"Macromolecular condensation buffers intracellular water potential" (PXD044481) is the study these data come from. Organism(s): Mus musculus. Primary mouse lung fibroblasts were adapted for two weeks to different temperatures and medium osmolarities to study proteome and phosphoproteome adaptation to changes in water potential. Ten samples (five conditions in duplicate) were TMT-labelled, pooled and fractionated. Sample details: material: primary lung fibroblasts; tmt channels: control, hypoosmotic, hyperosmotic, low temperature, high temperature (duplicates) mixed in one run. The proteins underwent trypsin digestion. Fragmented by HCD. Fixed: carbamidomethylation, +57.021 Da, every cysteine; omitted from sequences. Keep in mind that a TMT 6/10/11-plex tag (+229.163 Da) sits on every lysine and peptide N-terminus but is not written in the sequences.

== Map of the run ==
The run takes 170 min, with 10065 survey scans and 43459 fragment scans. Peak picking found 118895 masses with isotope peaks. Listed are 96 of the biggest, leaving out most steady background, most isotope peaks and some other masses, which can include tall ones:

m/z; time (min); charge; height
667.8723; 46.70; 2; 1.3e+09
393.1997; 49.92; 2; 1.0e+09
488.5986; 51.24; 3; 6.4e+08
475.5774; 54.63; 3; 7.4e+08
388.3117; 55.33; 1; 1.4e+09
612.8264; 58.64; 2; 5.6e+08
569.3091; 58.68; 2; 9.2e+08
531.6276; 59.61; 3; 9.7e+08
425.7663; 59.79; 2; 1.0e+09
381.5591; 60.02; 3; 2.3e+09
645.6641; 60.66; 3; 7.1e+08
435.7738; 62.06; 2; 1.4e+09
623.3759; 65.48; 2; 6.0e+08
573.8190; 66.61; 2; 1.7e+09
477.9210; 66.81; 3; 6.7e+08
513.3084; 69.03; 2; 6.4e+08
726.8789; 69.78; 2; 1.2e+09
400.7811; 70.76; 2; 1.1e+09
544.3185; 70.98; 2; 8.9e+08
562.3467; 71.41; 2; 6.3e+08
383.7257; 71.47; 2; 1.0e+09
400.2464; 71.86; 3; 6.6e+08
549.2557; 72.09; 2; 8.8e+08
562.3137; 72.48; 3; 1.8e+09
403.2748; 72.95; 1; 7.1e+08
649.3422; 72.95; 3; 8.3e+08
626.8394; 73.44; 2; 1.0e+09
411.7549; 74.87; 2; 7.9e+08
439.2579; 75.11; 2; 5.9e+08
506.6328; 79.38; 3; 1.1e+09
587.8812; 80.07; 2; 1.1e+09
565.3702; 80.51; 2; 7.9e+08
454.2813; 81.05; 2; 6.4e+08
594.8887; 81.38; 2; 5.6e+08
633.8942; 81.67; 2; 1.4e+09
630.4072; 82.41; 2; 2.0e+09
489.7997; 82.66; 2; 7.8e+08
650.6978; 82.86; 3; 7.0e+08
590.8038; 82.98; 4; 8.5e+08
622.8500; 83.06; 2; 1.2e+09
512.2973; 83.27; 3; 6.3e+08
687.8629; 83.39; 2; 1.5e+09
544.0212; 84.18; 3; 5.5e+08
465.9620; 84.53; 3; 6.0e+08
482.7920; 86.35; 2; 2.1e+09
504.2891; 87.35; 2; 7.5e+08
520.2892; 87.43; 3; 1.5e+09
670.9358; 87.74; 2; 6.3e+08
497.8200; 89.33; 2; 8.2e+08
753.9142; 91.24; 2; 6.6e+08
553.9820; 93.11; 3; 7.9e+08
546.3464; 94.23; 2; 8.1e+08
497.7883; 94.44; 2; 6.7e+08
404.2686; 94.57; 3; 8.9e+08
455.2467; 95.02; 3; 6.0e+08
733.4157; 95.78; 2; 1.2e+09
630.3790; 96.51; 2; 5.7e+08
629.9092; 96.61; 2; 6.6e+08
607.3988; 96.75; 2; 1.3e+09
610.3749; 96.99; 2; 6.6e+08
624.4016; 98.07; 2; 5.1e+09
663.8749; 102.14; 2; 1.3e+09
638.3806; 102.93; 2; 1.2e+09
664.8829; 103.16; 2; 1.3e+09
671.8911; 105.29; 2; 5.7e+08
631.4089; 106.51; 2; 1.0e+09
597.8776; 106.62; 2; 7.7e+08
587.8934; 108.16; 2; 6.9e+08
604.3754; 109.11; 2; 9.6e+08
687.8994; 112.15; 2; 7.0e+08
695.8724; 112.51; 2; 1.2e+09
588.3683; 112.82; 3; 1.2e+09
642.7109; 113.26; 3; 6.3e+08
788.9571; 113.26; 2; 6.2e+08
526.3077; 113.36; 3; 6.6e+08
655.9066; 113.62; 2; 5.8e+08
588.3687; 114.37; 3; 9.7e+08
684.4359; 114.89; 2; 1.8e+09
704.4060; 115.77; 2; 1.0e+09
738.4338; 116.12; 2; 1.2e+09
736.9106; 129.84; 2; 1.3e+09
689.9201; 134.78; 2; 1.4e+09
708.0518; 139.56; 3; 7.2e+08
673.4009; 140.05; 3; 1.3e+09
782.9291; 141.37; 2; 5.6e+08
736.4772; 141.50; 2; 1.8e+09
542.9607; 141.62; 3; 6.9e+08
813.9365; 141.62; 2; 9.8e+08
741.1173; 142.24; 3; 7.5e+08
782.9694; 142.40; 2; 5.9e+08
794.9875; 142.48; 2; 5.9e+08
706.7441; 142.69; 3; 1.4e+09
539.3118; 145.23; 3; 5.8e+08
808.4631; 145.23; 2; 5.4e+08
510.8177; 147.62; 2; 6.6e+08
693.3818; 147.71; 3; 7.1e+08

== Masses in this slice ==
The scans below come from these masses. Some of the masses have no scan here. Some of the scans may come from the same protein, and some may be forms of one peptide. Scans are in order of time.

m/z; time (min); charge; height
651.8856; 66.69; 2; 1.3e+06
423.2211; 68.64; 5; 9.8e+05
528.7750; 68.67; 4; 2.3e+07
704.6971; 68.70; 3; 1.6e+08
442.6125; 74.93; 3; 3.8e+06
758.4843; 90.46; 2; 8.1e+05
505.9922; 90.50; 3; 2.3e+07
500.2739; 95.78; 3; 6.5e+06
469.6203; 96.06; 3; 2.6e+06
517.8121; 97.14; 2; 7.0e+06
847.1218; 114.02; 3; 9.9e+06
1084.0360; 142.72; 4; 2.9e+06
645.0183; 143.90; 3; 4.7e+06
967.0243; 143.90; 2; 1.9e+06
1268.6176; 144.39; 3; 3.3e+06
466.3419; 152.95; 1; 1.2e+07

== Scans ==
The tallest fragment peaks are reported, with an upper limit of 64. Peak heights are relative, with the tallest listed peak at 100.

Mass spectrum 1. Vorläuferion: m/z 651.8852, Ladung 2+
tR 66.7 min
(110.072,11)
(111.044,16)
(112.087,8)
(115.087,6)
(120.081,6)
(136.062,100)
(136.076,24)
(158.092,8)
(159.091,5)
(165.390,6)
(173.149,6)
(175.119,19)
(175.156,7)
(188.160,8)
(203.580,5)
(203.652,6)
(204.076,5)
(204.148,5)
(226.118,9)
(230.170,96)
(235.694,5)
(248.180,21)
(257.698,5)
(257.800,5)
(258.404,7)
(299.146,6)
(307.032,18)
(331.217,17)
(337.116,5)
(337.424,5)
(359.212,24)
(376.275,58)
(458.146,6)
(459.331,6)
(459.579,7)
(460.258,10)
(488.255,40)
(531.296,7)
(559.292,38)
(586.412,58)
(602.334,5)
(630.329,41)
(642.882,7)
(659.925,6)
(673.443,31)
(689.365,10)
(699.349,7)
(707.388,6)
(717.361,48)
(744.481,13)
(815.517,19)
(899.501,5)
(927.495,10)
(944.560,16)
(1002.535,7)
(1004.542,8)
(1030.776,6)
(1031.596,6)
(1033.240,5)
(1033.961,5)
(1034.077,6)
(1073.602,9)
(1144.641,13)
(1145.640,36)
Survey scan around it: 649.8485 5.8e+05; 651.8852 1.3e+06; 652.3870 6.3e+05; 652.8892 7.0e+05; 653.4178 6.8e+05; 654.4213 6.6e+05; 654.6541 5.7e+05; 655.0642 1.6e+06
Suggested sequence: EEAASPLK
ID confidence: 99%
Peak labels:
ion	m/z
whole tag	230.170
a1	331.217
b1	359.212
y1	376.275
a2	460.258
b2	488.255
a3	531.296
b3	559.292
y3	586.412
a4	602.334
b4	630.329
precursor-H2O²⁺	642.882
y4	673.443
a5	689.365
b5-H2O	699.349
b5	717.361
y5	744.481
y6	815.517
a7	899.501
b7	927.495
y7	944.560

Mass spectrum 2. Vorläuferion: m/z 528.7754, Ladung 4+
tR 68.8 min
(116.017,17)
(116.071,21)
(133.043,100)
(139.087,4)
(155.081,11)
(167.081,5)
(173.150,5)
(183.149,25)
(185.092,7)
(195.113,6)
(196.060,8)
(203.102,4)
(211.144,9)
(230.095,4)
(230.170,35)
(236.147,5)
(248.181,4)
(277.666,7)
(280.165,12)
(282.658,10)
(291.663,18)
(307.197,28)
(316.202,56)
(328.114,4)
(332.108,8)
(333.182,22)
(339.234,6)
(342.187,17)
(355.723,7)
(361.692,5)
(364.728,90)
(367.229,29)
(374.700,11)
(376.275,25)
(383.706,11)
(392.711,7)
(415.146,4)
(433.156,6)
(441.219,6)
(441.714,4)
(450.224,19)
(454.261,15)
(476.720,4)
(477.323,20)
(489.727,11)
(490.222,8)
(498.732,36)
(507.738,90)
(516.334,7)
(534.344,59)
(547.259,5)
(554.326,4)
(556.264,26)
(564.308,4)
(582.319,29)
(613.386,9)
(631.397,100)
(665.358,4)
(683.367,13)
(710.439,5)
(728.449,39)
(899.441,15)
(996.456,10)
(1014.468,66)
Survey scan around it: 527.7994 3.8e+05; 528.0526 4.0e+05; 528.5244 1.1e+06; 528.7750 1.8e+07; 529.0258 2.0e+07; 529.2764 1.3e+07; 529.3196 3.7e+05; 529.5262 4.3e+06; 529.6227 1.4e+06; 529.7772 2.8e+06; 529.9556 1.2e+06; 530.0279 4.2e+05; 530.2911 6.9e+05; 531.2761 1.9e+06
Suggested sequence: HSQTTDDPLCPPGTK
ID confidence: 99%
Peak labels:
ion	m/z
immonium C(cam)	133.043
int PG	155.081
int PL-CO	183.149
int TT-H2O	185.092
int PP	195.113
int TT	203.102
int PL	211.144
whole tag	230.170
b3-H2O²⁺	282.658
b3²⁺	291.663
y4-H2O²⁺	307.197
y4²⁺	316.202
int DDP	328.114
int TDD	332.108
b4-H2O²⁺	333.182
a1	339.234
b4²⁺	342.187
y5-H2O²⁺	355.723
y5²⁺	364.728
b1	367.229
y1	376.275
b5-H2O²⁺	383.706
b5²⁺	392.711
int TTDD	433.156
b6-H2O²⁺	441.219
b6-NH3²⁺	441.714
b6²⁺	450.224
b2	454.261
y2	477.323
b7-H2O²⁺	498.732
b7²⁺	507.738
y3-H2O	516.334
y3	534.344
b8-H2O²⁺	547.259
a3	554.326
b8²⁺	556.264
b3-H2O	564.308
b3	582.319
y4-H2O	613.386
y4	631.397
b4-H2O	665.358
b4	683.367
y5-H2O	710.439
y5	728.449
b6	899.441
b7-H2O	996.456
b7	1014.468

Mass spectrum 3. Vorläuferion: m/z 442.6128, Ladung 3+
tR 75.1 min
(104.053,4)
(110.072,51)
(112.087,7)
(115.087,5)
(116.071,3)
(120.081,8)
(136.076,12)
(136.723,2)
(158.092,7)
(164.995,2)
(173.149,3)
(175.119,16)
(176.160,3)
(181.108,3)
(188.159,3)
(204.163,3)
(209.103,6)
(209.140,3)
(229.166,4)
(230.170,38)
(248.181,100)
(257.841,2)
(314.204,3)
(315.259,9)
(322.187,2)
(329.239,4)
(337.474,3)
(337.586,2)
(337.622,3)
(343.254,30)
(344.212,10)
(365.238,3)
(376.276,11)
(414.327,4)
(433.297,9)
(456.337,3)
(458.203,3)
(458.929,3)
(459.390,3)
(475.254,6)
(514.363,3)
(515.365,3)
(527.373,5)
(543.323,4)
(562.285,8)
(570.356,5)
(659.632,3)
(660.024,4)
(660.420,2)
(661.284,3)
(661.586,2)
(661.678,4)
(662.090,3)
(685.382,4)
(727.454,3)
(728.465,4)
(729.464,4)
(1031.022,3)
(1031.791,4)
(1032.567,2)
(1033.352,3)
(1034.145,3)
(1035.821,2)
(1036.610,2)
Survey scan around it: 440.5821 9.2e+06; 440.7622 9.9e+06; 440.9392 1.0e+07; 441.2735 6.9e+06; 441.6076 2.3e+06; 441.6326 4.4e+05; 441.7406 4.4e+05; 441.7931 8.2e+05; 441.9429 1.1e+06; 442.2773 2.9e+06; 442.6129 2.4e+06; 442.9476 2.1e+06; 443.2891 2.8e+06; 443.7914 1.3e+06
Suggested sequence: no peptide assigned

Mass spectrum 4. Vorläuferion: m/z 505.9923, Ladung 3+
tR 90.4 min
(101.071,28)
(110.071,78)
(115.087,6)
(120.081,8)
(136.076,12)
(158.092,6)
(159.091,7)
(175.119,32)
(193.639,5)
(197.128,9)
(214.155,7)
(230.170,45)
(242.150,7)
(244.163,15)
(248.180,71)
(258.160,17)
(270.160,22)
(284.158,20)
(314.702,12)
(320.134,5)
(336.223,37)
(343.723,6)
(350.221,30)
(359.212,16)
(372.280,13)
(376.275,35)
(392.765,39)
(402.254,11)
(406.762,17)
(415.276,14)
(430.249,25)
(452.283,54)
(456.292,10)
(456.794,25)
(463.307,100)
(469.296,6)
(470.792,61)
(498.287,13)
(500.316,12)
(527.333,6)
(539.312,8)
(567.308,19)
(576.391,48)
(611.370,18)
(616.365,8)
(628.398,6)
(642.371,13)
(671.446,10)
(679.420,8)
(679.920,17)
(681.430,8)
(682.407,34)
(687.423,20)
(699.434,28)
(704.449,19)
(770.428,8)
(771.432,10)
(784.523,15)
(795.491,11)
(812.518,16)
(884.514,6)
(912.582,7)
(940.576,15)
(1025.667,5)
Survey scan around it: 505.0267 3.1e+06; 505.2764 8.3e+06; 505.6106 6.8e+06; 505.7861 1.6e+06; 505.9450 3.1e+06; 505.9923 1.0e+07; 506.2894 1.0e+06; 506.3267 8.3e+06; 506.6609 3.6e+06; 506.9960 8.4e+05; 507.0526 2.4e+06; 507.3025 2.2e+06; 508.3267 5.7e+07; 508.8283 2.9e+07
Suggested sequence: RELAIQISK
ID confidence: 99%
Peak labels:
ion	m/z
immonium Q	101.071
b1²⁺	193.639
int IQ-CO	214.155
whole tag	230.170
int IQ	242.150
b2²⁺	258.160
b3²⁺	314.702
y4-H2O²⁺	343.723
b4²⁺	350.221
y1	376.275
b5²⁺	406.762
y2	463.307
b6²⁺	470.792
b2-NH3	498.287
precursor-NH3³⁺	500.316
b7²⁺	527.333
y3	576.391
b3-NH3	611.370
b3	628.398
b4-H2O	681.430
b4-NH3	682.407
y4-NH3	687.423
b4	699.434
y4	704.449
a5	784.523
b5-NH3	795.491
b5	812.518
a6	912.582
b6	940.576

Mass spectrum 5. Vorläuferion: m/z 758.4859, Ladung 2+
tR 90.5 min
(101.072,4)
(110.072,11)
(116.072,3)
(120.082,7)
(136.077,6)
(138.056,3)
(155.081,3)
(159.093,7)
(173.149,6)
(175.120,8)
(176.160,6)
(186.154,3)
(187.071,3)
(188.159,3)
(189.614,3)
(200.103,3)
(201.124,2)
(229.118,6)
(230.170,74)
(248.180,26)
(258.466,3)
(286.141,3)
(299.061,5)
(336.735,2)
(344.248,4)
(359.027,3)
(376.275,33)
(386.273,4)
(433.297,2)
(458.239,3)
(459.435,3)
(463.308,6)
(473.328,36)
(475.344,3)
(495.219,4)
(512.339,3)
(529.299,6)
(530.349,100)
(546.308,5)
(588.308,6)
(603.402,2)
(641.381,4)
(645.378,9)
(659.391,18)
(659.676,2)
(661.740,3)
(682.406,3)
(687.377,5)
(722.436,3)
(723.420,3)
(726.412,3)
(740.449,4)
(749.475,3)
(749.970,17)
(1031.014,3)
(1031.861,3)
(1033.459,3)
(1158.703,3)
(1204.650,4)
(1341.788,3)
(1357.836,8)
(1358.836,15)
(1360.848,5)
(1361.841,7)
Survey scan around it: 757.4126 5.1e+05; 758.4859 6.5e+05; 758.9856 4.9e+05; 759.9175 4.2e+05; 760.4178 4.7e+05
Suggested sequence: RELAIQISK
ID confidence: 45%
Peak labels:
ion	m/z
immonium Q	101.072
whole tag	230.170
y1	376.275
b1	386.273
y2	463.308
b4-NH3	682.406
precursor-H2O²⁺	749.475
precursor-NH3²⁺	749.970

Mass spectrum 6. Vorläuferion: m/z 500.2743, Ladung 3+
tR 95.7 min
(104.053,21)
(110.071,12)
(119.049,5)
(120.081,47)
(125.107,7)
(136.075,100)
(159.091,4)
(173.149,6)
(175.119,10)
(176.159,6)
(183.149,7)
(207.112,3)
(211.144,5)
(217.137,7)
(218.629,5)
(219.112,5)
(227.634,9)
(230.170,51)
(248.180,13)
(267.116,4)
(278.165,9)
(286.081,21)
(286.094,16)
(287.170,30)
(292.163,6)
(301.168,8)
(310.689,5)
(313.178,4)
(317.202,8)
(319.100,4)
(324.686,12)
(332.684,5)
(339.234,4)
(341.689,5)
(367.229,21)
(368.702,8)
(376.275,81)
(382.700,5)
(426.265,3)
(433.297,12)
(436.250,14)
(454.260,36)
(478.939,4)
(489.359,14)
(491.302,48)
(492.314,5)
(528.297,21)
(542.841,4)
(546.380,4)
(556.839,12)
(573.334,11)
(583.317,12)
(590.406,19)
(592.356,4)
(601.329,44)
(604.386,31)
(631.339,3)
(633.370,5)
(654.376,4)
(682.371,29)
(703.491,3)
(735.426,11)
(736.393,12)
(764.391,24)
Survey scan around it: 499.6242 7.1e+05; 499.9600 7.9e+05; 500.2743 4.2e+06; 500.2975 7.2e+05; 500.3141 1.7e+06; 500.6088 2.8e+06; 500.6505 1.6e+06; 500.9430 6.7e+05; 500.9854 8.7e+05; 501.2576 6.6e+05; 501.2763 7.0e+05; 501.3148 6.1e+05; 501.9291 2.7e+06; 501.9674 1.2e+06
Suggested sequence: HSFYMLDK
ID confidence: 99%
Peak labels:
ion	m/z
immonium M	104.053
immonium H	110.071
immonium F	120.081
immonium Y	136.075
b2-H2O²⁺	218.629
b2²⁺	227.634
whole tag	230.170
b3-H2O²⁺	292.163
b3²⁺	301.168
a1	339.234
b1	367.229
y1	376.275
b4²⁺	382.700
a2	426.265
b2-H2O	436.250
b2	454.260
y2	491.302
a3	573.334
b3-H2O	583.317
b3	601.329
y3	604.386
y4	735.426
a4	736.393
b4	764.391

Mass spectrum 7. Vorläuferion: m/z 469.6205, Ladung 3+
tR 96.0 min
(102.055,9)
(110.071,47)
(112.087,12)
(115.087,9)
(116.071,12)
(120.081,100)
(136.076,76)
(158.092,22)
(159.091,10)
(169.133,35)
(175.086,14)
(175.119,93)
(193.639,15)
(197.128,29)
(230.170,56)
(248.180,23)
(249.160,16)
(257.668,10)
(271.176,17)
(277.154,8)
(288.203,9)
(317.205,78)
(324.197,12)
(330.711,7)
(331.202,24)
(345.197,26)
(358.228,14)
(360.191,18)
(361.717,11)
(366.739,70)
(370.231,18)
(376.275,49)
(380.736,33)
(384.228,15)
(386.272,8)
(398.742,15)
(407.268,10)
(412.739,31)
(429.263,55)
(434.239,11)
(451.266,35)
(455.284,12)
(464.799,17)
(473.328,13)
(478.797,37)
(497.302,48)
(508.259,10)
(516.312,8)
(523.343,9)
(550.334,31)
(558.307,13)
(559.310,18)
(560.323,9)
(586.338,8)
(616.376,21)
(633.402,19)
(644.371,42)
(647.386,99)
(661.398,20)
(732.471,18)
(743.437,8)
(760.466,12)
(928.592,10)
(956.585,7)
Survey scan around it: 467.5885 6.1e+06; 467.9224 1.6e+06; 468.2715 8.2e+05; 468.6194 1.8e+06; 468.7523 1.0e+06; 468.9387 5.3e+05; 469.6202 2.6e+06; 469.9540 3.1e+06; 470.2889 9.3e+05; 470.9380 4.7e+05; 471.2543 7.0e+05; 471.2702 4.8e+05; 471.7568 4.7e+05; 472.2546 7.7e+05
Suggested sequence: RAGFVPVYLR
ID confidence: 99%
Peak labels:
ion	m/z
immonium R-NH3	112.087
immonium F	120.081
immonium Y	136.076
y1-NH3	158.092
int VP-CO	169.133
y1	175.119
b1²⁺	193.639
int VP	197.128
whole tag	230.170
int YL-CO	249.160
b3²⁺	257.668
y2-NH3	271.176
int YL	277.154
y2	288.203
y5²⁺	324.197
b4²⁺	331.202
int PVY	360.191
b5²⁺	380.736
b1	386.272
b6²⁺	429.263
y3-NH3	434.239
y3	451.266
b7²⁺	478.797
b3-NH3	497.302
y4	550.334
b8²⁺	560.323
a4	633.402
b4-NH3	644.371
y5	647.386
b4	661.398
a5	732.471
b5-NH3	743.437
b5	760.466
a7	928.592
b7	956.585

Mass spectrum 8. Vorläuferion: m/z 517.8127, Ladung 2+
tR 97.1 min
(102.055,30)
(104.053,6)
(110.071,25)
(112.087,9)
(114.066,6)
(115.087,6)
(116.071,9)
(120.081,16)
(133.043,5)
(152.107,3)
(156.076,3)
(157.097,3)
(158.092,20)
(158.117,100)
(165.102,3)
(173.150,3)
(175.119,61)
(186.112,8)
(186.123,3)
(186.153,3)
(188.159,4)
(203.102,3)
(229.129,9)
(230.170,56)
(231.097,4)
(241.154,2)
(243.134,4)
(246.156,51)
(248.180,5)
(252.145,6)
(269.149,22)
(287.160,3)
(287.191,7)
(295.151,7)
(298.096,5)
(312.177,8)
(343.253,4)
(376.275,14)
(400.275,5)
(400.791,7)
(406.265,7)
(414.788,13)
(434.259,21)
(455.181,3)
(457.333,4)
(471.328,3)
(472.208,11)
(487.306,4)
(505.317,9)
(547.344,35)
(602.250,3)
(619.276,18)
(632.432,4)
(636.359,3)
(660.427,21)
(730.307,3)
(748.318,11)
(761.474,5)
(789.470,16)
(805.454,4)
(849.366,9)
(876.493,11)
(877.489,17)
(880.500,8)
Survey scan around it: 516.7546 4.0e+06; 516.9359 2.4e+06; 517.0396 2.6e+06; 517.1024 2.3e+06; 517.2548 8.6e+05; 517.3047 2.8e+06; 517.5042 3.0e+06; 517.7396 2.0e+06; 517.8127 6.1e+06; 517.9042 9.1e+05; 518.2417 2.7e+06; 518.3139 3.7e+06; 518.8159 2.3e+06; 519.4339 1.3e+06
Suggested sequence: GFLLEAR
ID confidence: 99%
Peak labels:
ion	m/z
immonium E	102.055
immonium R-NH3	112.087
immonium F	120.081
y1-NH3	158.092
y1	175.119
y2-NH3	229.129
whole tag	230.170
y2	246.156
b1	287.191
a2	406.265
b2	434.259
b3	547.344
a4	632.432
b4	660.427
a5	761.474
b5	789.470

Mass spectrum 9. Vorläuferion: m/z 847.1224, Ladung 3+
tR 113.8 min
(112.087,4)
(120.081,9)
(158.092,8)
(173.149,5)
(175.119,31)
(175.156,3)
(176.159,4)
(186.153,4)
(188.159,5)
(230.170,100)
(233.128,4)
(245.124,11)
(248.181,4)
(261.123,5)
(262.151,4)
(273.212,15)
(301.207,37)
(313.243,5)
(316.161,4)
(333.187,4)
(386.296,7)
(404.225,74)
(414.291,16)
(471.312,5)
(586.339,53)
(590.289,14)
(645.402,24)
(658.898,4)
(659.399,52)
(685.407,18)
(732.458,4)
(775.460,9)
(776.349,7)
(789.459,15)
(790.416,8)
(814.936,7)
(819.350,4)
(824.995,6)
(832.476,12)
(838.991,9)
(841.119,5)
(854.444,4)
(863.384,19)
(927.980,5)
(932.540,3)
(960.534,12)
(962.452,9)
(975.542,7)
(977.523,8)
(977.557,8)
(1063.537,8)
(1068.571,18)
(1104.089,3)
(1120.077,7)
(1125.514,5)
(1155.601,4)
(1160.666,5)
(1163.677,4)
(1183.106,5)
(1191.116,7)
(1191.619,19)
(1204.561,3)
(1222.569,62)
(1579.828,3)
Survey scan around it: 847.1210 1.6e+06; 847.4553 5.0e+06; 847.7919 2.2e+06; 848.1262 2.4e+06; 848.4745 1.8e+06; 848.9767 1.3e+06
Suggested sequence: AIGDVFQKPYVSGEADAASR
ID confidence: 99%
Peak labels:
ion	m/z
immonium R-NH3	112.087
immonium F	120.081
y1-NH3	158.092
y1	175.119
whole tag	230.170
int PY-CO	233.128
y2-NH3	245.124
int PY	261.123
y2	262.151
a1	273.212
b1	301.207
y3-NH3	316.161
y3	333.187
a2	386.296
y4	404.225
b2	414.291
b3	471.312
b4	586.339
y6	590.289
b8²⁺	659.399
b5	685.407
int VFQK	732.458
y8	776.349
b10²⁺	789.459
y13²⁺	790.416
b6	832.476
b11²⁺	838.991
precursor-H2O³⁺	841.119
y14²⁺	854.444
y9	863.384
y15²⁺	927.980
a7	932.540
b7	960.534
y10	962.452
b14²⁺	975.542
y16²⁺	977.523
y18²⁺	1063.537
b16²⁺	1068.571
b17²⁺	1104.089
y19²⁺	1120.077
y11	1125.514
y12-H2O	1204.561
y12	1222.569
y13	1579.828

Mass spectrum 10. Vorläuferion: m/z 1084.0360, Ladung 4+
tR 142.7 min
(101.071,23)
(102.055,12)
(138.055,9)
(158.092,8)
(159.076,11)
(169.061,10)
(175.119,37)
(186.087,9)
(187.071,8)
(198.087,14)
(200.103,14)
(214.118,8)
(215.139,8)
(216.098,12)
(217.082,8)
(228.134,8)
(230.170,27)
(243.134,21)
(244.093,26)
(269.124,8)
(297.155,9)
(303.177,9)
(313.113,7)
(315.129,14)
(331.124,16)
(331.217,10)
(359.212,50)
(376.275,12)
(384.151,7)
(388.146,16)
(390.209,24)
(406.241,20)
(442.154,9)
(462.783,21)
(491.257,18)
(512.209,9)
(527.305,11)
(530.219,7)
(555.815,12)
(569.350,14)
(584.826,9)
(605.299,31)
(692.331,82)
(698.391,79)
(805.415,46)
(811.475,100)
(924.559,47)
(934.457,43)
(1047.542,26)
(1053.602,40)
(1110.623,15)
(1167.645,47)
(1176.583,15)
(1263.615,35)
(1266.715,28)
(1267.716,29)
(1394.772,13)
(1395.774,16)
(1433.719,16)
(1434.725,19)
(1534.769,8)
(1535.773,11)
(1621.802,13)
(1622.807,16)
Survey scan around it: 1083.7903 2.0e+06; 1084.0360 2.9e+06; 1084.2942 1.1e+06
Suggested sequence: EPLELLEGGVQGTGDAQ(+0.98)ADVGSQDLSTGLSELEISNTSQR as its M+2 isotope
ID confidence: 25%
Alternative assignments: EPLELLEGGVQGTGDAQADVGSQ(+0.98)DLSTGLSELEISNTSQR as its M+2 isotope (confidence 25%); EPLELLEGGVQGTGDAQADVGSQDLSTGLSELEISNTSQR as its M+3 isotope (confidence 25%); EPLELLEGGVQ(+0.98)GTGDAQADVGSQDLSTGLSELEISNTSQR as its M+2 isotope (confidence 5%)
Either deamidation, or the instrument picked a heavier isotope.
Peak labels for the leading candidate:
ion	m/z
immonium Q	101.071
immonium E	102.055
y1-NH3	158.092
int GT	159.076
int EG-H2O	169.061
y1	175.119
int QG	186.087
int EG	187.071
int SQ-H2O	198.087
int GGV	214.118
int LE-CO	215.139
int SQ	216.098
int SE	217.082
int VQ	228.134
whole tag	230.170
int LE	243.134
int QD	244.093
y2	303.177
int SQD-H2O	313.113
int SQD	331.124
a1	331.217
b1	359.212
int GSQD	388.146
y3	390.209
y4	491.257
b3	569.350
y5	605.299
y6	692.331
b4	698.391
y7	805.415
b5	811.475
b6	924.559
y8	934.457
y9	1047.542
b7	1053.602
b8	1110.623
b9	1167.645
y10	1176.583
y11	1263.615
b10	1266.715
b10 iso1	1267.716
b11	1394.772
b11 iso1	1395.774
y13	1433.719
y13 iso1	1434.725
y14	1534.769
y14 iso1	1535.773
y15	1621.802
y15 iso1	1622.807

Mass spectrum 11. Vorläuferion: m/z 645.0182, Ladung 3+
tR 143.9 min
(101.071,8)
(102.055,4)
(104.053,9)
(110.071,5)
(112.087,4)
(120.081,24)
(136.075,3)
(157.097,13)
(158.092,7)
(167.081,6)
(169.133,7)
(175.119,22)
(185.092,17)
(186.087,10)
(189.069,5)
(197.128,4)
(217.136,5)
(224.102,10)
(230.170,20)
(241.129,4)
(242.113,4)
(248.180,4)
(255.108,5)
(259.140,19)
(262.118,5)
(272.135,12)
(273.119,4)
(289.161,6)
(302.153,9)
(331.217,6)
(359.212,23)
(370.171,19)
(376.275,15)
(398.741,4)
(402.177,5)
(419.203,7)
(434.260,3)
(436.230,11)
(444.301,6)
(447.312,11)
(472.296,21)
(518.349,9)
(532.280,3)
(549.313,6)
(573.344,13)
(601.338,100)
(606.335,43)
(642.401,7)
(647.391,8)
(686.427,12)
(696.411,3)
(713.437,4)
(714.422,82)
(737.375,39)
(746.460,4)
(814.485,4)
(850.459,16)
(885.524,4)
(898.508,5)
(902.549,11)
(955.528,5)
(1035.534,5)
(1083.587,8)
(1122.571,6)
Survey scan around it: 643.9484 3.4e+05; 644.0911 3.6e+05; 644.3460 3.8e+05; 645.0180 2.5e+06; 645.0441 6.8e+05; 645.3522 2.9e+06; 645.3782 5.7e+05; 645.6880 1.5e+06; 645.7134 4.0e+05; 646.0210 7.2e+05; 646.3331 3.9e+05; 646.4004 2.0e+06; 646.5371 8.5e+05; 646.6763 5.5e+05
Suggested sequence: EIELPSGQLMGLFNR
ID confidence: 99%
Peak labels:
ion	m/z
immonium Q	101.071
immonium E	102.055
immonium M	104.053
immonium R-NH3	112.087
immonium F	120.081
int PS-CO	157.097
y1-NH3	158.092
int PS-H2O	167.081
y1	175.119
int PS	185.092
int GQ	186.087
int MG	189.069
int PSG-H2O	224.102
whole tag	230.170
int PSG	242.113
int SGQ-H2O	255.108
int FN	262.118
y2-NH3	272.135
int SGQ	273.119
y2	289.161
int LMG	302.153
a1	331.217
b1	359.212
int PSGQ	370.171
y3-NH3	419.203
y3	436.230
a2	444.301
b2	472.296
y4	549.313
a3	573.344
b3	601.338
y5	606.335
a4	686.427
b4-H2O	696.411
b4	714.422
y6	737.375
y7	850.459
b6	898.508
b7	955.528
y9	1035.534
b8	1083.587
y10	1122.571

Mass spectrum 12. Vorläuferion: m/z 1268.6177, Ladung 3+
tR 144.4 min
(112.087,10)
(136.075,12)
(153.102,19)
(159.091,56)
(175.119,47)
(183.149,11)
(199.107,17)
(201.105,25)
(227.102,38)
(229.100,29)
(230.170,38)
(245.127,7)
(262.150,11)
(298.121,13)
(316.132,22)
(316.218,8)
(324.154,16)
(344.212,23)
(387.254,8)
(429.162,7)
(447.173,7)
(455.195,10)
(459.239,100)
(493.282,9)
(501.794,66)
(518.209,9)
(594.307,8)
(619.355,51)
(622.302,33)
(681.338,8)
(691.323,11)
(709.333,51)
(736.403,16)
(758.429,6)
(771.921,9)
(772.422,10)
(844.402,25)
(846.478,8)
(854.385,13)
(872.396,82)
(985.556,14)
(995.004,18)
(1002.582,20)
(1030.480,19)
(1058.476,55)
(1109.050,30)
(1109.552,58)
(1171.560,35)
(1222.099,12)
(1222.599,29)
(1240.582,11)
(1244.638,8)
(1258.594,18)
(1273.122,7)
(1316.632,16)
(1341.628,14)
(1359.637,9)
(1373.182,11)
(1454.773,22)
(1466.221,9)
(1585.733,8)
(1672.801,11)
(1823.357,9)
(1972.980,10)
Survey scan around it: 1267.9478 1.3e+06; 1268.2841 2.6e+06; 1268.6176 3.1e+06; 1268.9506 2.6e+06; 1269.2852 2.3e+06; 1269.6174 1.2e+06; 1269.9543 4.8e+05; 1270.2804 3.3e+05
Suggested sequence: NDYSYWLSTPEPMPMSMAPISGDNIRPFISR as its M+2 isotope
ID confidence: 99%
Peak labels:
ion	m/z
immonium R-NH3	112.087
immonium Y	136.075
immonium W	159.091
y1	175.119
int TP	199.107
int PM-CO	201.105
int PE	227.102
int PM	229.100
whole tag	230.170
y2-NH3	245.127
y2	262.150
int PMS-H2O	298.121
int PMS	316.132
a1	316.218
int PEP	324.154
b1	344.212
int MPMS	447.173
int PEPM	455.195
b2	459.239
y8-NH3²⁺	493.282
y8²⁺	501.794
int PMSMA	518.209
a3	594.307
y5	619.355
b3	622.302
a4	681.338
b4-H2O	691.323
b4	709.333
y13²⁺	736.403
y6-NH3	758.429
y14²⁺	771.921
y14²⁺ iso1	772.422
a5	844.402
b5-H2O	854.385
b5	872.396
y8-NH3	985.556
y18²⁺	995.004
y8	1002.582
a6	1030.480
b6	1058.476
y20²⁺	1109.050
y20²⁺ iso1	1109.552
b7	1171.560
y22²⁺	1222.099
y22²⁺ iso1	1222.599
b8-H2O	1240.582
y11-NH3	1244.638
b8	1258.594
b9-H2O	1341.628
b9	1359.637
y13-NH3	1454.773
b11	1585.733

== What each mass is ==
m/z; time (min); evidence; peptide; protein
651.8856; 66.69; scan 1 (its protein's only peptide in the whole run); EEAASPLK; Rere (rests on one peptide)
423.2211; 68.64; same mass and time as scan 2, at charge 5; HSQTTDDPLCPPGTK; Col4a1
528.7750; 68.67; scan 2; HSQTTDDPLCPPGTK; Col4a1
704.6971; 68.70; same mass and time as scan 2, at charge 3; HSQTTDDPLCPPGTK; Col4a1
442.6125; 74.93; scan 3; unlabelled; -
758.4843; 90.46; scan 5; RELAIQISK (only a guess); Itga1, if the peptide is right
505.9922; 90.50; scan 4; RELAIQISK; Itga1
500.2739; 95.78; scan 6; HSFYMLDK; Itga1
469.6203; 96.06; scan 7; RAGFVPVYLR; Nat10
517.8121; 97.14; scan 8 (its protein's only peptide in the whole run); GFLLEAR; FRRS1 (rests on one peptide)
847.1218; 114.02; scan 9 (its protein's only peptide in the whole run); AIGDVFQKPYVSGEADAASR; Ppm1f (rests on one peptide)
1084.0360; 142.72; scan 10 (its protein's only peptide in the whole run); EPLELLEGGVQGTGDAQ(+0.98)ADVGSQDLSTGLSELEISNTSQR as its M+2 isotope (uncertain); Ppm1f (rests on one peptide)
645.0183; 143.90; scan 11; EIELPSGQLMGLFNR; Nat10
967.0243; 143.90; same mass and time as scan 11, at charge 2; EIELPSGQLMGLFNR; Nat10
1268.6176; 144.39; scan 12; NDYSYWLSTPEPMPMSMAPISGDNIRPFISR as its M+2 isotope; Col4a1
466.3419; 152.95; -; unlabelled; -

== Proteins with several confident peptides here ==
- Scans 2 and 12: 2 peptides of Collagen alpha-1(IV) chain (Col4a1, P02463). These scans cover residues 1451-1465 and 1517-1547 of its 1669 residues.
- Scans 4 and 6: 2 peptides of Integrin alpha-1 (Itga1, Q3V3R4). These scans cover residues 758-765 and 1125-1133 of its 1179 residues. Scan 5 may belong here too.
- Scans 7 and 11: 2 peptides of RNA cytidine acetyltransferase (Nat10, Q8K224). These scans cover residues 725-734 and 883-897 of its 1024 residues.
- Scans 9 and 10: 2 peptides of Protein phosphatase 1F (Ppm1f, Q8CGA0). These scans cover residues 324-343 and 412-451 of its 452 residues.